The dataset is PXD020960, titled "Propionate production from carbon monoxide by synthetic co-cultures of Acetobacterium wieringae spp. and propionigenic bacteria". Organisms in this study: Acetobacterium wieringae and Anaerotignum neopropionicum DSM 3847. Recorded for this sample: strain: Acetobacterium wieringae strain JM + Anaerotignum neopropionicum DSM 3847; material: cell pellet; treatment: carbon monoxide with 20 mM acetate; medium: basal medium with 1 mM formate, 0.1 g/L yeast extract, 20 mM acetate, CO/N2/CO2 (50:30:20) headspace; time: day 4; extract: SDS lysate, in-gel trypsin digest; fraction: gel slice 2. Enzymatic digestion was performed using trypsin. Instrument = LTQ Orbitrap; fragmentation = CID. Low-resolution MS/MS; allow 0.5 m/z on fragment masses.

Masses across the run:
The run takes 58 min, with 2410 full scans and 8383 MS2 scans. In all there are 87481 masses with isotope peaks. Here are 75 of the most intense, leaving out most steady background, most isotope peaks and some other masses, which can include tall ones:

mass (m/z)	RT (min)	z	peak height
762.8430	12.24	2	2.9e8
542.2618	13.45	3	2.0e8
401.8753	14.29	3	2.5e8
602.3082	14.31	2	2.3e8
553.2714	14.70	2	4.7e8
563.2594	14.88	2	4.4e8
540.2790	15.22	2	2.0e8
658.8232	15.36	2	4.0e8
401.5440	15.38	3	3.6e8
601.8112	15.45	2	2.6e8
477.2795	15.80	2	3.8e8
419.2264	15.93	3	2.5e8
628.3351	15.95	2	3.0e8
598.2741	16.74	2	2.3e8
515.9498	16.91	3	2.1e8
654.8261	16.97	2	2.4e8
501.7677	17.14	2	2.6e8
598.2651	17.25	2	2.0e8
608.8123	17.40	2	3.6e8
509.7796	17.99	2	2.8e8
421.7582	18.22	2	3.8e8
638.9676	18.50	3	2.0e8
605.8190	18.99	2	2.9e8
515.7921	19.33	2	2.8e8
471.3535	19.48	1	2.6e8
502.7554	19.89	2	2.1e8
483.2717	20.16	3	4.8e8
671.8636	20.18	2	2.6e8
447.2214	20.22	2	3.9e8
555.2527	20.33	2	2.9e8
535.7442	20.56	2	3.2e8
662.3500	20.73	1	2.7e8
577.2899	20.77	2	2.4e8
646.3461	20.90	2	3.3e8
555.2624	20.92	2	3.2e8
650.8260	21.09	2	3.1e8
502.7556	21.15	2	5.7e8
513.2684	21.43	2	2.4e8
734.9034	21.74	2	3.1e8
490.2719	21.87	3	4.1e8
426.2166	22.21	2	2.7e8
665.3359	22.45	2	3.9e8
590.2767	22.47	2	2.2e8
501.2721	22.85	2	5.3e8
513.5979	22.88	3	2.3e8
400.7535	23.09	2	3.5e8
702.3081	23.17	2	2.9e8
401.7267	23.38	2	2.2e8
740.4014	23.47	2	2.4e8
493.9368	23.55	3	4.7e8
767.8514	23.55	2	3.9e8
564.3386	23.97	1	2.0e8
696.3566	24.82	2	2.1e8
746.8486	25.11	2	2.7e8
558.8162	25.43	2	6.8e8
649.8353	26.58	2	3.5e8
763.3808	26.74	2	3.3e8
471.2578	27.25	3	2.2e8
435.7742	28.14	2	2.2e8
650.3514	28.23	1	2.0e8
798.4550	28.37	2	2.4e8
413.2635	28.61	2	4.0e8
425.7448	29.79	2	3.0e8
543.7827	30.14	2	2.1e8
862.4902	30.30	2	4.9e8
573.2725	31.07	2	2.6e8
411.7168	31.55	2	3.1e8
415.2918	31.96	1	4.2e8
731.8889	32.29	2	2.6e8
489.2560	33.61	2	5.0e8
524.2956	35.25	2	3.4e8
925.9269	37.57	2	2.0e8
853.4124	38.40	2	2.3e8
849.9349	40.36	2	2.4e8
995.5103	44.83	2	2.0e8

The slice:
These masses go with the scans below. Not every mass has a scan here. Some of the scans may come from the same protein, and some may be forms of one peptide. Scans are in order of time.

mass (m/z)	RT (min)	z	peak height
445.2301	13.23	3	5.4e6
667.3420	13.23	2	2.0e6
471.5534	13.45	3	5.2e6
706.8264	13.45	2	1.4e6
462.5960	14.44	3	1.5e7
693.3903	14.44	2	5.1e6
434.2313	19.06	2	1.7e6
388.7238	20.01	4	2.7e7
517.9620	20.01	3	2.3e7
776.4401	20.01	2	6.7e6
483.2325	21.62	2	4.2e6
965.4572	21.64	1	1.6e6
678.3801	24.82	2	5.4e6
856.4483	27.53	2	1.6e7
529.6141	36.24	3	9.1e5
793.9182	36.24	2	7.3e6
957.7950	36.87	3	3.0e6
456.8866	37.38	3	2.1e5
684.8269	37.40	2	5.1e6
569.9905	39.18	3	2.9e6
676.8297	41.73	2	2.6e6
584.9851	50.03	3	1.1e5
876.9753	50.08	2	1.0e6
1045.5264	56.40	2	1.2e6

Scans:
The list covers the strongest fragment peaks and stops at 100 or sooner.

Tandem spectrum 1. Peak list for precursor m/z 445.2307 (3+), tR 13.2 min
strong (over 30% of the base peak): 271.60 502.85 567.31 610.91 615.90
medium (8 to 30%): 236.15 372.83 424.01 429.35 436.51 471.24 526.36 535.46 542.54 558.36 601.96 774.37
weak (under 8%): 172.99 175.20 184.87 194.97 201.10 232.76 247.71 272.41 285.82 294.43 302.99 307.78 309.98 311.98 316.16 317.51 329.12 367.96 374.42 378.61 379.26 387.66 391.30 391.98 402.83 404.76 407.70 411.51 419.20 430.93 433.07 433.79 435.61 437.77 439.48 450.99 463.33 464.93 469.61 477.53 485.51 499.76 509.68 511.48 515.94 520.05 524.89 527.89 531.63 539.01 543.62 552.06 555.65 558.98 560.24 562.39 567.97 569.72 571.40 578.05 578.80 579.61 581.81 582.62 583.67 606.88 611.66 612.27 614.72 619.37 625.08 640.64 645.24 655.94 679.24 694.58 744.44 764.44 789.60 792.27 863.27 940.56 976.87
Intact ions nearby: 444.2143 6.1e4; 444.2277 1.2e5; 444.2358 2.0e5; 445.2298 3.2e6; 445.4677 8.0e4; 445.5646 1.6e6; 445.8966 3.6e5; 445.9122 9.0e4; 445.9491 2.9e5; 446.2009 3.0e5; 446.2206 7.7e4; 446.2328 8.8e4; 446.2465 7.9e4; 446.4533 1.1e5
Candidate: LSEM(ox)LSDAPAKR
ID confidence: high, 99%
Source protein: Dihydroorotase (pyrC, A0A1F2PFR4)
Peak annotations: [(175.20, "y1 +R"), (374.42, "y3 +AK"), (471.24, "y4 +P"), (236.15, "y4²⁺"), (542.54, "y5 +A"), (271.60, "y5²⁺"), (744.44, "y7 +SD"), (372.83, "y7²⁺"), (429.35, "y8²⁺ +L"), (502.85, "y9²⁺ +M(ox)"), (567.31, "y10²⁺ +E"), (610.91, "y11²⁺ +S"), (201.10, "b2 +LS"), (792.27, "b7"), (558.36, "y10-H2O²⁺"), (601.96, "y11-H2O²⁺"), (774.37, "b7-H2O"), (543.62, "y5 13C")]

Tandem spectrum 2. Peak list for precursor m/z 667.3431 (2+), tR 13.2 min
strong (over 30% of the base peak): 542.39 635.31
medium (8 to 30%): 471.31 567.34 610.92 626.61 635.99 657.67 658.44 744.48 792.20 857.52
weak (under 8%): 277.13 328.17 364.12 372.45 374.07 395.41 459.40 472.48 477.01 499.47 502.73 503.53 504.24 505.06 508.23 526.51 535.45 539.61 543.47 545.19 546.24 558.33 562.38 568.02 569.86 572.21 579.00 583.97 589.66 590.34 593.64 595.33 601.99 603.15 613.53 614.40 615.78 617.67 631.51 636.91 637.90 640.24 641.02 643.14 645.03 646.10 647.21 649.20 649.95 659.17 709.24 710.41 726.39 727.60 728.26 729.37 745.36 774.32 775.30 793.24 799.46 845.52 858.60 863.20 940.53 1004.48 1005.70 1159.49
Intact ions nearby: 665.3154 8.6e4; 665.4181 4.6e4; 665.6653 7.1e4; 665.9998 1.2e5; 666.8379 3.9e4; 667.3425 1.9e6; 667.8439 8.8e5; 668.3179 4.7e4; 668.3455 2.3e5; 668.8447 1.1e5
Same neutral mass as scan 1, in a different charge state and at about the same time. The peaks in common include that scan's b7, y3, y4, y5, y7, y9²⁺, y10²⁺ and y11²⁺.
Candidate: LSEM(ox)LSDAPAKR
ID confidence: high, 99%
Source protein: Dihydroorotase (pyrC, A0A1F2PFR4)
Peak annotations: [(374.07, "y3 +AKR"), (471.31, "y4 +P"), (542.39, "y5 +A"), (744.48, "y7 +SD"), (857.52, "y8 +L"), (1004.48, "y9 +M(ox)"), (502.73, "y9²⁺"), (567.34, "y10²⁺ +E"), (610.92, "y11²⁺ +S"), (477.01, "b4"), (590.34, "b5 +L"), (792.20, "b7 +SD"), (863.20, "b8 +A"), (726.39, "y7-H2O"), (572.21, "b5-H2O"), (774.32, "b7-H2O"), (845.52, "b8-H2O"), (472.48, "y4 13C"), (543.47, "y5 13C"), (745.36, "y7 13C"), (775.30, "b7-H2O 13C"), (793.24, "b7 13C"), (858.60, "y8 13C")]

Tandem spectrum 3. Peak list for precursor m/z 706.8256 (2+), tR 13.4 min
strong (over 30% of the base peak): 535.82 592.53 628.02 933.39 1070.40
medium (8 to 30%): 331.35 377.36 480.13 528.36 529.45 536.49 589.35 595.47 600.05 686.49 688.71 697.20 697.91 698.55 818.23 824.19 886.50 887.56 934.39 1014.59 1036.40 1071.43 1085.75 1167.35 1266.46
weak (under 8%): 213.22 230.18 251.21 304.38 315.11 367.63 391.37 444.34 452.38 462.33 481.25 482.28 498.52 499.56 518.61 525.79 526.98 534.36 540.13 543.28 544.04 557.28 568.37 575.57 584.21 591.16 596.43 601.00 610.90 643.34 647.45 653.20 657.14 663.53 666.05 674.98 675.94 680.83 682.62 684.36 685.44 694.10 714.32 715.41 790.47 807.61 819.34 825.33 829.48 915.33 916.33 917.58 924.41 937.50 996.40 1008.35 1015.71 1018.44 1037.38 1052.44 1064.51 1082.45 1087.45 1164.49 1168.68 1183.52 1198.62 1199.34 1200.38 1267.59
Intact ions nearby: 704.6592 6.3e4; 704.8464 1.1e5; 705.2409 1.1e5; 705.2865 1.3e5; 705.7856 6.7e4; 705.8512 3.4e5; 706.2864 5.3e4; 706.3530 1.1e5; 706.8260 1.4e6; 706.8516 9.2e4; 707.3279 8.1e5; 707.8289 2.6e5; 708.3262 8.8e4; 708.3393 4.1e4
Candidate: SAAIHDDNPDMVK
ID confidence: high, 99%
Source protein: UDP-N-acetylmuramate--L-alanine ligase (murC, A0ABY6HFR0)
Peak annotations: [(377.36, "y3 +MVK"), (589.35, "y5 +PD"), (818.23, "y7 +DN"), (933.39, "y8 +D"), (1070.40, "y9 +H"), (535.82, "y9²⁺"), (1183.52, "y10 +I"), (592.53, "y10²⁺"), (628.02, "y11²⁺ +A"), (230.18, "b3 +SAA"), (480.13, "b5 +IH"), (824.19, "b8 +DDN"), (1036.40, "b10 +PD"), (1167.35, "b11 +M"), (1266.46, "b12 +V"), (915.33, "y8-H2O"), (1052.44, "y9-H2O"), (462.33, "b5-H2O"), (1018.44, "b10-H2O"), (315.11, "a4"), (697.91, "p-H2O²⁺"), (481.25, "b5 13C"), (819.34, "y7 13C"), (825.33, "b8 13C"), (934.39, "y8 13C"), (1037.38, "b10 13C"), (1071.43, "y9 13C"), (1267.59, "b12 13C")]

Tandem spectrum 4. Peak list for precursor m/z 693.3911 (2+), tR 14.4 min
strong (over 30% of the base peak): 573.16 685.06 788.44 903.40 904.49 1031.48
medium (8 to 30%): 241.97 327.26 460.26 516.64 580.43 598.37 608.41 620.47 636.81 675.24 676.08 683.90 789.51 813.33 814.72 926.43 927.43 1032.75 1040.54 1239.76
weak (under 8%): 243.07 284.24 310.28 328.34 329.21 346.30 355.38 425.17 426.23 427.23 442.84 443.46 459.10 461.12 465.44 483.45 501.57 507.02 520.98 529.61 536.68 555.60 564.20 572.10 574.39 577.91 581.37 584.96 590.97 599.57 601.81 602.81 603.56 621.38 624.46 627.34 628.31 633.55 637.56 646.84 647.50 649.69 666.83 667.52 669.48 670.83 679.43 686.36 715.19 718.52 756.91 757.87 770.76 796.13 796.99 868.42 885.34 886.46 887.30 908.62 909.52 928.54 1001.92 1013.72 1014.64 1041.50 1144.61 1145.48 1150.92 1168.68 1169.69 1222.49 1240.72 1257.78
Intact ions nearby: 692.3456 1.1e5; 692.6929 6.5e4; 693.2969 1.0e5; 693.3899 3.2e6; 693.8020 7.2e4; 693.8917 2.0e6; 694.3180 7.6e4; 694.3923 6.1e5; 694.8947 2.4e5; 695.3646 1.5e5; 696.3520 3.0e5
Candidate: LGALKDSQINQAK
ID confidence: high, 99%
Source protein: Tyrosine--tRNA ligase (tyrS, A0A1F2PKD1)
Peak annotations: [(346.30, "y3 +QAK"), (460.26, "y4 +N"), (573.16, "y5 +I"), (788.44, "y7 +SQ"), (903.40, "y8 +D"), (1031.48, "y9 +K"), (516.64, "y9²⁺"), (1144.61, "y10 +L"), (608.41, "y11²⁺ +A"), (636.81, "y12²⁺ +G"), (241.97, "b3 +LGA"), (598.37, "b6 +LKD"), (813.33, "b8 +SQ"), (926.43, "b9 +I"), (1040.54, "b10 +N"), (1168.68, "b11 +Q"), (1239.76, "b12 +A"), (620.47, "b12²⁺"), (885.34, "y8-H2O"), (580.43, "b6-H2O"), (1222.49, "b12-NH3"), (327.26, "a4"), (461.12, "y4 13C"), (789.51, "y7 13C"), (904.49, "y8 13C"), (927.43, "b9 13C"), (1041.50, "b10 13C"), (1145.48, "y10 13C"), (1169.69, "b11 13C"), (1240.72, "b12 13C")]

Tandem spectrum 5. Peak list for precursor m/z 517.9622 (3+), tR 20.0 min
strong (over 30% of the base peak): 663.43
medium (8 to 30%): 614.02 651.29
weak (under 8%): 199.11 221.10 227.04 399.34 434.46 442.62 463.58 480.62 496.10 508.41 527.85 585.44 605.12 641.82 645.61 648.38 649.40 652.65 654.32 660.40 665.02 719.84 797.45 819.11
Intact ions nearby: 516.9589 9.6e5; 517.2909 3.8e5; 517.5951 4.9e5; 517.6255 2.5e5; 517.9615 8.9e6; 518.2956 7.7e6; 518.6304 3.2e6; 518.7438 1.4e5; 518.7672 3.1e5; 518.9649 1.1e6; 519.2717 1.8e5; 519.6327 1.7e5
Candidate: LLVGDEKHEGLLTK
ID confidence: high, 99%
Source protein: Tetrahydromethanopterin S-methyltransferase subunit H (ACWI_08990, A0A1F2PL57)
Peak annotations: [(797.45, "y7"), (527.85, "y9²⁺ +EK"), (614.02, "y11²⁺ +GD"), (663.43, "y12²⁺ +V"), (442.62, "y12³⁺"), (719.84, "y13²⁺ +L"), (227.04, "b2 +LL"), (654.32, "y12-H2O²⁺"), (199.11, "a2")]

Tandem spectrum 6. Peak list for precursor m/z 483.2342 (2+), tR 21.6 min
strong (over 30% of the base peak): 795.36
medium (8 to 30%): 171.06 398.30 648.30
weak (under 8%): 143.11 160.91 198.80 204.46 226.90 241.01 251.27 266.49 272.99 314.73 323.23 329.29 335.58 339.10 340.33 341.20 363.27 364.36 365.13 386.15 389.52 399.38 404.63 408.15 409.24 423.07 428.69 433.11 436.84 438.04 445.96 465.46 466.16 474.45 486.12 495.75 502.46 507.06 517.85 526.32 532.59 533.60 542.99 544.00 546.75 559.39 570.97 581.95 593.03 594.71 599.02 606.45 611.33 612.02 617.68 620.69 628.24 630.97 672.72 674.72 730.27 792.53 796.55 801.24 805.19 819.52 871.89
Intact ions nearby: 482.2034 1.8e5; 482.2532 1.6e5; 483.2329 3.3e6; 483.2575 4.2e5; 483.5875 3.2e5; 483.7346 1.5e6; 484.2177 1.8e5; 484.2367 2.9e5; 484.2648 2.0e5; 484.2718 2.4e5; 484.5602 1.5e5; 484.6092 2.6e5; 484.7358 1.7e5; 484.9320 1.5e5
Candidate: GIFDEDAAK
ID confidence: high, 98%
Source protein: Tetrahydromethanopterin S-methyltransferase subunit H (ACWI_08990, A0A1F2PL57)
Peak annotations: [(648.30, "y6"), (795.36, "y7 +F"), (398.30, "y7²⁺"), (171.06, "b2 +GI"), (819.52, "b8"), (143.11, "a2"), (796.55, "y7 13C")]

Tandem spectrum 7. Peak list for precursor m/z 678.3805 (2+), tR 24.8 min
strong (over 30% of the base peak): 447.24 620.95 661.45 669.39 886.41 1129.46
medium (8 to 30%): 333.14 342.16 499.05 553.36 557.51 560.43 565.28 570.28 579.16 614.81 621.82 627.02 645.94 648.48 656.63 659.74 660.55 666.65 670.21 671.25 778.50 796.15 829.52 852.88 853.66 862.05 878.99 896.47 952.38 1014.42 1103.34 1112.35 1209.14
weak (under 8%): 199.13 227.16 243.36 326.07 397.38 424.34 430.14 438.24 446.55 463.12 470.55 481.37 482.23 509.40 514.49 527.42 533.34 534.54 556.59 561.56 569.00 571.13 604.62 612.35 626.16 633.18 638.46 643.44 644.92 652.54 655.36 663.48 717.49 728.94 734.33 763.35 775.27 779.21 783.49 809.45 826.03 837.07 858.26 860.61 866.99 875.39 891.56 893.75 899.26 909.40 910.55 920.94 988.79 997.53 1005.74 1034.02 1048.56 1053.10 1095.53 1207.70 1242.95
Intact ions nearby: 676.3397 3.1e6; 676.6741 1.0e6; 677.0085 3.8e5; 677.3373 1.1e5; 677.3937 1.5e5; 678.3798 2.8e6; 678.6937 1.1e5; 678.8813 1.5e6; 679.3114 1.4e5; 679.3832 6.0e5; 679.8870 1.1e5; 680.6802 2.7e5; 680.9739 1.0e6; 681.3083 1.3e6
Candidate: LIDQGGVLLNGEK
ID confidence: high, 99%
Source protein: Tyrosine--tRNA ligase (tyrS, A0A1F2PKD1)
Peak annotations: [(333.14, "y3 +GEK"), (447.24, "y4 +N"), (560.43, "y5 +L"), (829.52, "y8 +GVL"), (886.41, "y9 +G"), (1014.42, "y10 +Q"), (1129.46, "y11 +D"), (565.28, "y11²⁺"), (227.16, "b2 +LI"), (342.16, "b3 +D"), (527.42, "b5 +QG"), (796.15, "b8 +GVL"), (909.40, "b9 +L"), (430.14, "y4-NH3"), (997.53, "y10-NH3"), (778.50, "b8-H2O"), (891.56, "b9-H2O"), (199.13, "a2"), (669.39, "p-H2O²⁺"), (561.56, "y5 13C")]

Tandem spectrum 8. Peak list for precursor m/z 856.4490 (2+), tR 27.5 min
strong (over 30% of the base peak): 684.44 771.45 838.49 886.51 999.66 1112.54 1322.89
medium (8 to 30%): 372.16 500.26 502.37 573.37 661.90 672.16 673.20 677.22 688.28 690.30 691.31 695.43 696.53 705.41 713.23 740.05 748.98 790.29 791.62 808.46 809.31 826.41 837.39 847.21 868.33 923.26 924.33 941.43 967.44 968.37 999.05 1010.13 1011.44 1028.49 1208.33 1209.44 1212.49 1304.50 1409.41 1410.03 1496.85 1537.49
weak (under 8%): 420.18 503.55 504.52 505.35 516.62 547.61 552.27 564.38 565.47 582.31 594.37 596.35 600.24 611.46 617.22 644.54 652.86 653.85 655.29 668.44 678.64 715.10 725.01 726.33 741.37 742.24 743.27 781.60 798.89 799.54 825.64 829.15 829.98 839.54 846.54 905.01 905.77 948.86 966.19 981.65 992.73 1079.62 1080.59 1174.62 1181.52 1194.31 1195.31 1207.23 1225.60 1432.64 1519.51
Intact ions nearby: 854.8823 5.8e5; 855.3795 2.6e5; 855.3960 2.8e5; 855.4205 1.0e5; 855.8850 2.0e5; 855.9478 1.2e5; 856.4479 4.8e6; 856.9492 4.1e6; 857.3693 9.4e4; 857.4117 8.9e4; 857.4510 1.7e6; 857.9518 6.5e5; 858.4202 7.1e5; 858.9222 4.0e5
Candidate: NTSSPILLDSPSPEVR
ID confidence: high, 99%
Source protein: Tetrahydromethanopterin S-methyltransferase subunit H (ACWI_08990, A0A1F2PL57)
Peak annotations: [(500.26, "y4"), (684.44, "y6 +PS"), (771.45, "y7 +S"), (886.51, "y8 +D"), (999.66, "y9 +L"), (1112.54, "y10 +L"), (1225.60, "y11 +I"), (1322.89, "y12 +P"), (661.90, "y12²⁺"), (705.41, "y13²⁺ +S"), (1496.85, "y14 +S"), (748.98, "y14²⁺"), (799.54, "y15²⁺ +T"), (600.24, "b6"), (713.23, "b7 +L"), (826.41, "b8 +L"), (941.43, "b9 +D"), (1028.49, "b10 +S"), (1212.49, "b12 +PS"), (868.33, "y8-H2O"), (372.16, "b4-H2O"), (582.31, "b6-H2O"), (695.43, "b7-H2O"), (808.46, "b8-H2O"), (1011.44, "b10-NH3")]

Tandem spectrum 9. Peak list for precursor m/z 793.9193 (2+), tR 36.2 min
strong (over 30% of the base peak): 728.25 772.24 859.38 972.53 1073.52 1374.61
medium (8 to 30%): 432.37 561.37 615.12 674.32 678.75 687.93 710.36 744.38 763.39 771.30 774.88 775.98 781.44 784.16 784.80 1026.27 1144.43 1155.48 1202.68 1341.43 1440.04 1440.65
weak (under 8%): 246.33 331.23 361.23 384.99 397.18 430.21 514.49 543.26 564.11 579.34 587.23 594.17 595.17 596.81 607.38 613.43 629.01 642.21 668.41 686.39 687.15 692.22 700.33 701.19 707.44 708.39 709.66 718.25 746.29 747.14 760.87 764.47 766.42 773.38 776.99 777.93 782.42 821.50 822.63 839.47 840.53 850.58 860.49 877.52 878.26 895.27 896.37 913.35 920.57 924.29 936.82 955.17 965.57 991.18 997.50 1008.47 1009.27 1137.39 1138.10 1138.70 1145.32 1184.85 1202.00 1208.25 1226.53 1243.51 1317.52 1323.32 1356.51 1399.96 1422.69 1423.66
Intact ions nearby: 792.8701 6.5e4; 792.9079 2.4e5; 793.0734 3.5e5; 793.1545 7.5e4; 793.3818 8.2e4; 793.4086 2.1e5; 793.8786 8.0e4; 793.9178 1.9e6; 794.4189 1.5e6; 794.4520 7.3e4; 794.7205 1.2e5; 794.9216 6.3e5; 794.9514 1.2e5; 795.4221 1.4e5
Candidate: VIGDETLANLEADVK
ID confidence: high, 99%
Source protein: serine-type D-Ala-D-Ala carboxypeptidase (FXB42_00350, A0A5D0WUX5)
Peak annotations: [(361.23, "y3 +DVK"), (432.37, "y4 +A"), (561.37, "y5 +E"), (674.32, "y6 +L"), (859.38, "y8 +AN"), (972.53, "y9 +L"), (1073.52, "y10 +T"), (1202.68, "y11 +E"), (1317.52, "y12 +D"), (1374.61, "y13 +G"), (687.93, "y13²⁺"), (744.38, "y14²⁺ +I"), (615.12, "b6"), (728.25, "b7 +L"), (913.35, "b9 +AN"), (1026.27, "b10 +L"), (1155.48, "b11 +E"), (1226.53, "b12 +A"), (1341.43, "b13 +D"), (1440.65, "b14 +V"), (543.26, "y5-H2O"), (1356.51, "y13-H2O"), (678.75, "y13-H2O²⁺"), (710.36, "b7-H2O"), (781.44, "b8-H2O"), (1008.47, "b10-H2O"), (1422.69, "b14-H2O"), (587.23, "a6"), (771.30, "y7-NH3 or a8"), (784.80, "p-H2O²⁺"), (782.42, "b8-H2O 13C"), (860.49, "y8 13C")]

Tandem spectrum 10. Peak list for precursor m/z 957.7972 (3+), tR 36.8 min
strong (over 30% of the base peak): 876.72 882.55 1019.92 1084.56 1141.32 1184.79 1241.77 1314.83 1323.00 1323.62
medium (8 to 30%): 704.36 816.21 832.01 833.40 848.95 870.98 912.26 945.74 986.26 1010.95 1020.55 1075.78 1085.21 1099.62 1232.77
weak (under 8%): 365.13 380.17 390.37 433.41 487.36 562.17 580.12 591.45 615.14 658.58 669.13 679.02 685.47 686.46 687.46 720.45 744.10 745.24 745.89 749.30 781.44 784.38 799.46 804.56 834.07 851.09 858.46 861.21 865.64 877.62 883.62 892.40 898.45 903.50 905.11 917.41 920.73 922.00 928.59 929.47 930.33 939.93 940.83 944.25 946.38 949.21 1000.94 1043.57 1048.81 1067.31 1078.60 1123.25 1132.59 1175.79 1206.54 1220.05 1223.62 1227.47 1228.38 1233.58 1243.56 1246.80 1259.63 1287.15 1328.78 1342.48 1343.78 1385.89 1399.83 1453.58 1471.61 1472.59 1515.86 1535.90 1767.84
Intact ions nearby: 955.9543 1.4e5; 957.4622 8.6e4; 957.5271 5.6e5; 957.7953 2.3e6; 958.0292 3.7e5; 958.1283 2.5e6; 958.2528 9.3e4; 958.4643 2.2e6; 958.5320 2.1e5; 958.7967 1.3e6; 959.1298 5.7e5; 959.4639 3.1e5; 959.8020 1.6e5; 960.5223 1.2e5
Candidate: IIYNSLEESC(cam)TEEELEVLKEC(cam)GVK
ID confidence: fairly high, 90%
Source protein: Tetrahydromethanopterin S-methyltransferase subunit H (ACWI_08990, A0A1F2PL57)
Peak annotations: [(781.44, "y13²⁺"), (832.01, "y14²⁺ +T"), (912.26, "y15²⁺ +C(cam)"), (1084.56, "y18²⁺ +EES"), (1141.32, "y19²⁺ +L"), (1184.79, "y20²⁺ +S"), (1241.77, "y21²⁺ +N"), (1323.00, "y22²⁺ +Y"), (882.55, "y22³⁺"), (390.37, "b3 +IIY"), (591.45, "b5 +NS"), (704.36, "b6 +L"), (1043.57, "y9-H2O"), (1232.77, "y21-H2O²⁺"), (816.21, "b7-NH3 or y7-NH3"), (833.40, "y7 or b7"), (1010.95, "b17-H2O²⁺ or y17-H2O²⁺"), (1019.92, "y17²⁺ or b17²⁺")]

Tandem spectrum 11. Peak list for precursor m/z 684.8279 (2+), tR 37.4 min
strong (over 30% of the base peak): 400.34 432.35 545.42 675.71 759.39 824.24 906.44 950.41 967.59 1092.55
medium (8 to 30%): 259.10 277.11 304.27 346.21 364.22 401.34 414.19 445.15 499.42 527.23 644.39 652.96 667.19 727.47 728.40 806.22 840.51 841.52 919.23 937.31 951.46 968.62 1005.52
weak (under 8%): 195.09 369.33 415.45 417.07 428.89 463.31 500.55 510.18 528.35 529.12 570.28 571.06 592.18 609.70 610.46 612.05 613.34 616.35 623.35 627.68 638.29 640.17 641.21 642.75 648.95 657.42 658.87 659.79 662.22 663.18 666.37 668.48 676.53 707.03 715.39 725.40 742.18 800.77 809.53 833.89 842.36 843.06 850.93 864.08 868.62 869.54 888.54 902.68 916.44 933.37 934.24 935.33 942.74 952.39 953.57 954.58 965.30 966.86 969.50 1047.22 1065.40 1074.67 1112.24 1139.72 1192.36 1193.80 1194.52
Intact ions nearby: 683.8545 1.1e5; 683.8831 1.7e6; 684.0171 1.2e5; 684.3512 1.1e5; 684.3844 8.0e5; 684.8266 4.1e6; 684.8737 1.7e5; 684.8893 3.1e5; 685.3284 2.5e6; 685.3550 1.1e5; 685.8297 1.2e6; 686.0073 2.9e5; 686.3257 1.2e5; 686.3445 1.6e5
Candidate: M(ox)ESVFDVLQER
ID confidence: high, 99%
Source protein: Tyrosine--tRNA ligase (tyrS, A0A1F2PKD1)
Peak annotations: [(304.27, "y2 +ER"), (432.35, "y3 +Q"), (545.42, "y4 +L"), (644.39, "y5 +V"), (759.39, "y6 +D"), (906.44, "y7 +F"), (1005.52, "y8 +V"), (1092.55, "y9 +S"), (277.11, "b2 +M(ox)E"), (364.22, "b3 +S"), (463.31, "b4 +V"), (725.40, "b6 +FD"), (824.24, "b7 +V"), (937.31, "b8 +L"), (1065.40, "b9 +Q"), (1194.52, "b10 +E"), (414.19, "y3-H2O"), (527.23, "y4-H2O"), (888.54, "y7-H2O"), (259.10, "b2-H2O"), (346.21, "b3-H2O"), (445.15, "b4-H2O"), (592.18, "b5-H2O"), (675.71, "p-H2O²⁺")]

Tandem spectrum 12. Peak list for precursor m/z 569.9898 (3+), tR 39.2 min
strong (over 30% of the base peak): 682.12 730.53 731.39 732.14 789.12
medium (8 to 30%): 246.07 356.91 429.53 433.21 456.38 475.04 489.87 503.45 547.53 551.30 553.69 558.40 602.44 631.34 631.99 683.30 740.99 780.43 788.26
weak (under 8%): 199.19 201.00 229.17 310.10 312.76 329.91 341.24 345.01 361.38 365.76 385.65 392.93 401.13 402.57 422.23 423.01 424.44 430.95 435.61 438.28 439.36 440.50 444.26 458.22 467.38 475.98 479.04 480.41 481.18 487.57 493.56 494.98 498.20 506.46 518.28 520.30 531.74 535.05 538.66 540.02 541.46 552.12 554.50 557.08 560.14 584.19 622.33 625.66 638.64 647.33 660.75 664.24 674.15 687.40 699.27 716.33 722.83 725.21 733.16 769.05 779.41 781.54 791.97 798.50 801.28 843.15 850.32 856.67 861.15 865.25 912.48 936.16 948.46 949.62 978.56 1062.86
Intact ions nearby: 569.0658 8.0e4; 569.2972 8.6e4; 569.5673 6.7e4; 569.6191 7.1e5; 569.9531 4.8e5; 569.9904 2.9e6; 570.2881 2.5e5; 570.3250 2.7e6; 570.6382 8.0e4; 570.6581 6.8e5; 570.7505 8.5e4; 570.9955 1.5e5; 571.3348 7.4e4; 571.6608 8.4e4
Candidate: NLHLC(cam)NLIQVAALTK
ID confidence: medium, 80%
Source protein: Dihydroorotase (pyrC, A0A1F2PFR4), if the peptide is right
Peak annotations: [(361.38, "y3 +LTK"), (503.45, "y5 +AA"), (602.44, "y6 +V"), (730.53, "y7 +Q"), (740.99, "y13²⁺"), (433.21, "b7²⁺"), (978.56, "b8 +I"), (489.87, "b8²⁺"), (553.69, "b9²⁺ +Q"), (731.39, "b13²⁺"), (356.91, "y7-H2O²⁺")]

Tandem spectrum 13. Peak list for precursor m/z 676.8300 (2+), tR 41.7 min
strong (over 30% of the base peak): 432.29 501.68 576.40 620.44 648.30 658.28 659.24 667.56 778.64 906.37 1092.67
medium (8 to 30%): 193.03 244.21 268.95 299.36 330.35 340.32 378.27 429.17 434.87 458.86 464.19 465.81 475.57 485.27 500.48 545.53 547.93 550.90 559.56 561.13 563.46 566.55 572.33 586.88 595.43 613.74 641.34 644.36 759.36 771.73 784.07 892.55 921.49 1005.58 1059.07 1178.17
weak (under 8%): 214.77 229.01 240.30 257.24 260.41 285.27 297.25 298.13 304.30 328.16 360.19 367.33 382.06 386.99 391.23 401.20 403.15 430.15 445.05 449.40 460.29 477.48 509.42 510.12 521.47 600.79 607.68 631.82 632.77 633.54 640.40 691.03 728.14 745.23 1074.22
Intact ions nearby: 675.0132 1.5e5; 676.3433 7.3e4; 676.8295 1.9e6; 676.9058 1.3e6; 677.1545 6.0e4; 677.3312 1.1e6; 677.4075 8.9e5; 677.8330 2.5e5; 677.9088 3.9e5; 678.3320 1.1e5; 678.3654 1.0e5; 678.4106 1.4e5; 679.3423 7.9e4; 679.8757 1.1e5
Against scan 11, this peptide measures about 16.00 Da lighter. Shared peaks include scan 11's y2, y3, y4, y5, y6, y7, y8 and y9. Moved by the same mass: that scan's b8 to 921.49.
Candidate: MESVFDVLQER
ID confidence: high, 99%
Source protein: Tyrosine--tRNA ligase (tyrS, A0A1F2PKD1)
Peak annotations: [(304.30, "y2 +ER"), (432.29, "y3 +Q"), (545.53, "y4 +L"), (644.36, "y5 +V"), (759.36, "y6 +D"), (906.37, "y7 +F"), (1005.58, "y8 +V"), (1092.67, "y9 +S"), (921.49, "b8"), (330.35, "b3-H2O"), (429.17, "b4-H2O"), (576.40, "b5-H2O"), (667.56, "p-H2O²⁺")]

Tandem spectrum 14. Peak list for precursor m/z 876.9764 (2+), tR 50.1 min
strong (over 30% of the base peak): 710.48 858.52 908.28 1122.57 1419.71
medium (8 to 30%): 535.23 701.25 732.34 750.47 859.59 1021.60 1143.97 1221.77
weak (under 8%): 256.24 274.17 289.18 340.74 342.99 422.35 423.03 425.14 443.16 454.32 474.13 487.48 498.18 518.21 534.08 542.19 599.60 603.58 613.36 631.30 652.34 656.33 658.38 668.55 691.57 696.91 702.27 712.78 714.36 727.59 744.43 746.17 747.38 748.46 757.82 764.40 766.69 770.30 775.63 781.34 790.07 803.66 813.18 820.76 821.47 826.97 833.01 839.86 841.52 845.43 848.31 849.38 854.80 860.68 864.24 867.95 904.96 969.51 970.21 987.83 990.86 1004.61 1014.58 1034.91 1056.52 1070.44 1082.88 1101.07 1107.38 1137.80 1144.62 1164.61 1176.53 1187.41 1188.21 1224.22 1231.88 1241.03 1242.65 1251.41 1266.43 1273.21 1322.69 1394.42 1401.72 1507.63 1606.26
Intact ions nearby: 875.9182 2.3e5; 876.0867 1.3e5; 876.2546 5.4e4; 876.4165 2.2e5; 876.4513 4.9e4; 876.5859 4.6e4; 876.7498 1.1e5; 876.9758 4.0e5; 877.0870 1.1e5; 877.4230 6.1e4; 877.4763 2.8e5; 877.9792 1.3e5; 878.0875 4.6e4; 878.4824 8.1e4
Candidate: YGIPTVTISAFEDIVK
ID confidence: high, 99%
Source protein: UDP-N-acetylmuramate--L-alanine ligase (murC, A0ABY6HFR0)
Peak annotations: [(750.47, "y6"), (821.47, "y7 +A"), (908.28, "y8 +S"), (1021.60, "y9 +I"), (1122.57, "y10 +T"), (1221.77, "y11 +V"), (1322.69, "y12 +T"), (1419.71, "y13 +P"), (710.48, "y13²⁺"), (631.30, "b6"), (732.34, "b7 +T"), (845.43, "b8 +I"), (1401.72, "y13-H2O"), (701.25, "y13-H2O²⁺"), (613.36, "b6-H2O"), (714.36, "b7-H2O")]

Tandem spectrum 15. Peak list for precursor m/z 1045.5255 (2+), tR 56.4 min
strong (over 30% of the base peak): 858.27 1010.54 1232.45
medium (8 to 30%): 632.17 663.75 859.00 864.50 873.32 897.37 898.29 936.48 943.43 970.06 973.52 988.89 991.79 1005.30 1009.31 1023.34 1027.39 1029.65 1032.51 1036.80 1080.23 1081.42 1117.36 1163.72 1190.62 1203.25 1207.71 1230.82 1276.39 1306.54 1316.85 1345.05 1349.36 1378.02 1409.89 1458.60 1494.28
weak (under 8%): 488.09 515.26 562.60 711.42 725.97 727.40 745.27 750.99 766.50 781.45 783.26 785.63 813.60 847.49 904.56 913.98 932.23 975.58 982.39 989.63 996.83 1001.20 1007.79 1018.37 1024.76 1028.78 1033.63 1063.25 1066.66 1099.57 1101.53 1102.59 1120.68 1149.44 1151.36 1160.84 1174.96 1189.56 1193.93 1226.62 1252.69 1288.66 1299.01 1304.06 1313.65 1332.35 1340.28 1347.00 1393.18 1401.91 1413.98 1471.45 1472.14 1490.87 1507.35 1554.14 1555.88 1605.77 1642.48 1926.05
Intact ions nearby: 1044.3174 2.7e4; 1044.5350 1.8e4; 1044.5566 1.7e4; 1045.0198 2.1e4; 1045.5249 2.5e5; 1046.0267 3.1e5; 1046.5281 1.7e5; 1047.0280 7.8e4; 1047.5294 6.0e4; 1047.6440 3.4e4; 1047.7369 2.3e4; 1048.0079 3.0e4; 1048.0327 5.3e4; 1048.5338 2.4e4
Candidate: AGVEQFLIDPGVLDVASSSW
ID confidence: medium, 75%
Source protein: Tetrahydromethanopterin S-methyltransferase subunit H (ACWI_08990, A0A1F2PL57), if the peptide is right
Peak annotations: [(864.50, "y8"), (1117.36, "y11 +PGV"), (1232.45, "y12 +D"), (1458.60, "y14 +LI"), (1605.77, "y15 +F"), (632.17, "b6"), (745.27, "b7 +L"), (858.27, "b8 +I"), (973.52, "b9 +D"), (1226.62, "b12 +PGV"), (727.40, "b7-H2O")]

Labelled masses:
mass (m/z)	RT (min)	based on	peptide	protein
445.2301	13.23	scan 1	LSEM(ox)LSDAPAKR	pyrC
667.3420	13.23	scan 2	LSEM(ox)LSDAPAKR	pyrC
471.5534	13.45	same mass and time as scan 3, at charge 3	SAAIHDDNPDMVK	murC
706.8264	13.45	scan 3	SAAIHDDNPDMVK	murC
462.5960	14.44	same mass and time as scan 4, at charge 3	LGALKDSQINQAK	tyrS
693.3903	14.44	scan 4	LGALKDSQINQAK	tyrS
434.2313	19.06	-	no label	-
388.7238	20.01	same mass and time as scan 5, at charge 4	LLVGDEKHEGLLTK	Tetrahydromethanopterin S-methyltransferase subunit H (A0A1F2PL57)
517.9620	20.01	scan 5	LLVGDEKHEGLLTK	Tetrahydromethanopterin S-methyltransferase subunit H (A0A1F2PL57)
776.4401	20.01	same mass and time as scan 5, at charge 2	LLVGDEKHEGLLTK	Tetrahydromethanopterin S-methyltransferase subunit H (A0A1F2PL57)
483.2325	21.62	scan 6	GIFDEDAAK	Tetrahydromethanopterin S-methyltransferase subunit H (A0A1F2PL57)
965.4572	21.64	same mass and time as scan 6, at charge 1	GIFDEDAAK	Tetrahydromethanopterin S-methyltransferase subunit H (A0A1F2PL57)
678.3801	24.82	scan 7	LIDQGGVLLNGEK	tyrS
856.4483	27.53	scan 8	NTSSPILLDSPSPEVR	Tetrahydromethanopterin S-methyltransferase subunit H (A0A1F2PL57)
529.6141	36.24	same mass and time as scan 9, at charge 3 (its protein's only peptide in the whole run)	VIGDETLANLEADVK	serine-type D-Ala-D-Ala carboxypeptidase (A0A5D0WUX5) (rests on one peptide)
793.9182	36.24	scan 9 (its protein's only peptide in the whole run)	VIGDETLANLEADVK	serine-type D-Ala-D-Ala carboxypeptidase (A0A5D0WUX5) (rests on one peptide)
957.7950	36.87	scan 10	IIYNSLEESC(cam)TEEELEVLKEC(cam)GVK	Tetrahydromethanopterin S-methyltransferase subunit H (A0A1F2PL57)
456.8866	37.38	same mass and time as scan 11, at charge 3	M(ox)ESVFDVLQER	tyrS
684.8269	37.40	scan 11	M(ox)ESVFDVLQER	tyrS
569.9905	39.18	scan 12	NLHLC(cam)NLIQVAALTK (uncertain)	pyrC, if the peptide is right
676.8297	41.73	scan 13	MESVFDVLQER	tyrS
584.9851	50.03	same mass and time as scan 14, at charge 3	YGIPTVTISAFEDIVK	murC
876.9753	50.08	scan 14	YGIPTVTISAFEDIVK	murC
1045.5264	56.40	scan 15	AGVEQFLIDPGVLDVASSSW (uncertain)	Tetrahydromethanopterin S-methyltransferase subunit H (A0A1F2PL57), if the peptide is right

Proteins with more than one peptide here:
- Scans 3 and 14: 2 peptides of UDP-N-acetylmuramate--L-alanine ligase (murC, A0ABY6HFR0). These scans cover residues 80-92 and 420-435 of its 472 residues.
- Scans 4, 7, 11 and 13: 3 peptides of Tyrosine--tRNA ligase (tyrS, A0A1F2PKD1). These scans cover residues 1-11, 279-291 and 363-375 of its 408 residues.
- Scans 5, 6, 8 and 10: 4 peptides of Tetrahydromethanopterin S-methyltransferase subunit H (ACWI_08990, A0A1F2PL57). These scans cover residues 47-55, 94-109, 126-149 and 169-182 of its 306 residues. Scan 15 may belong here too.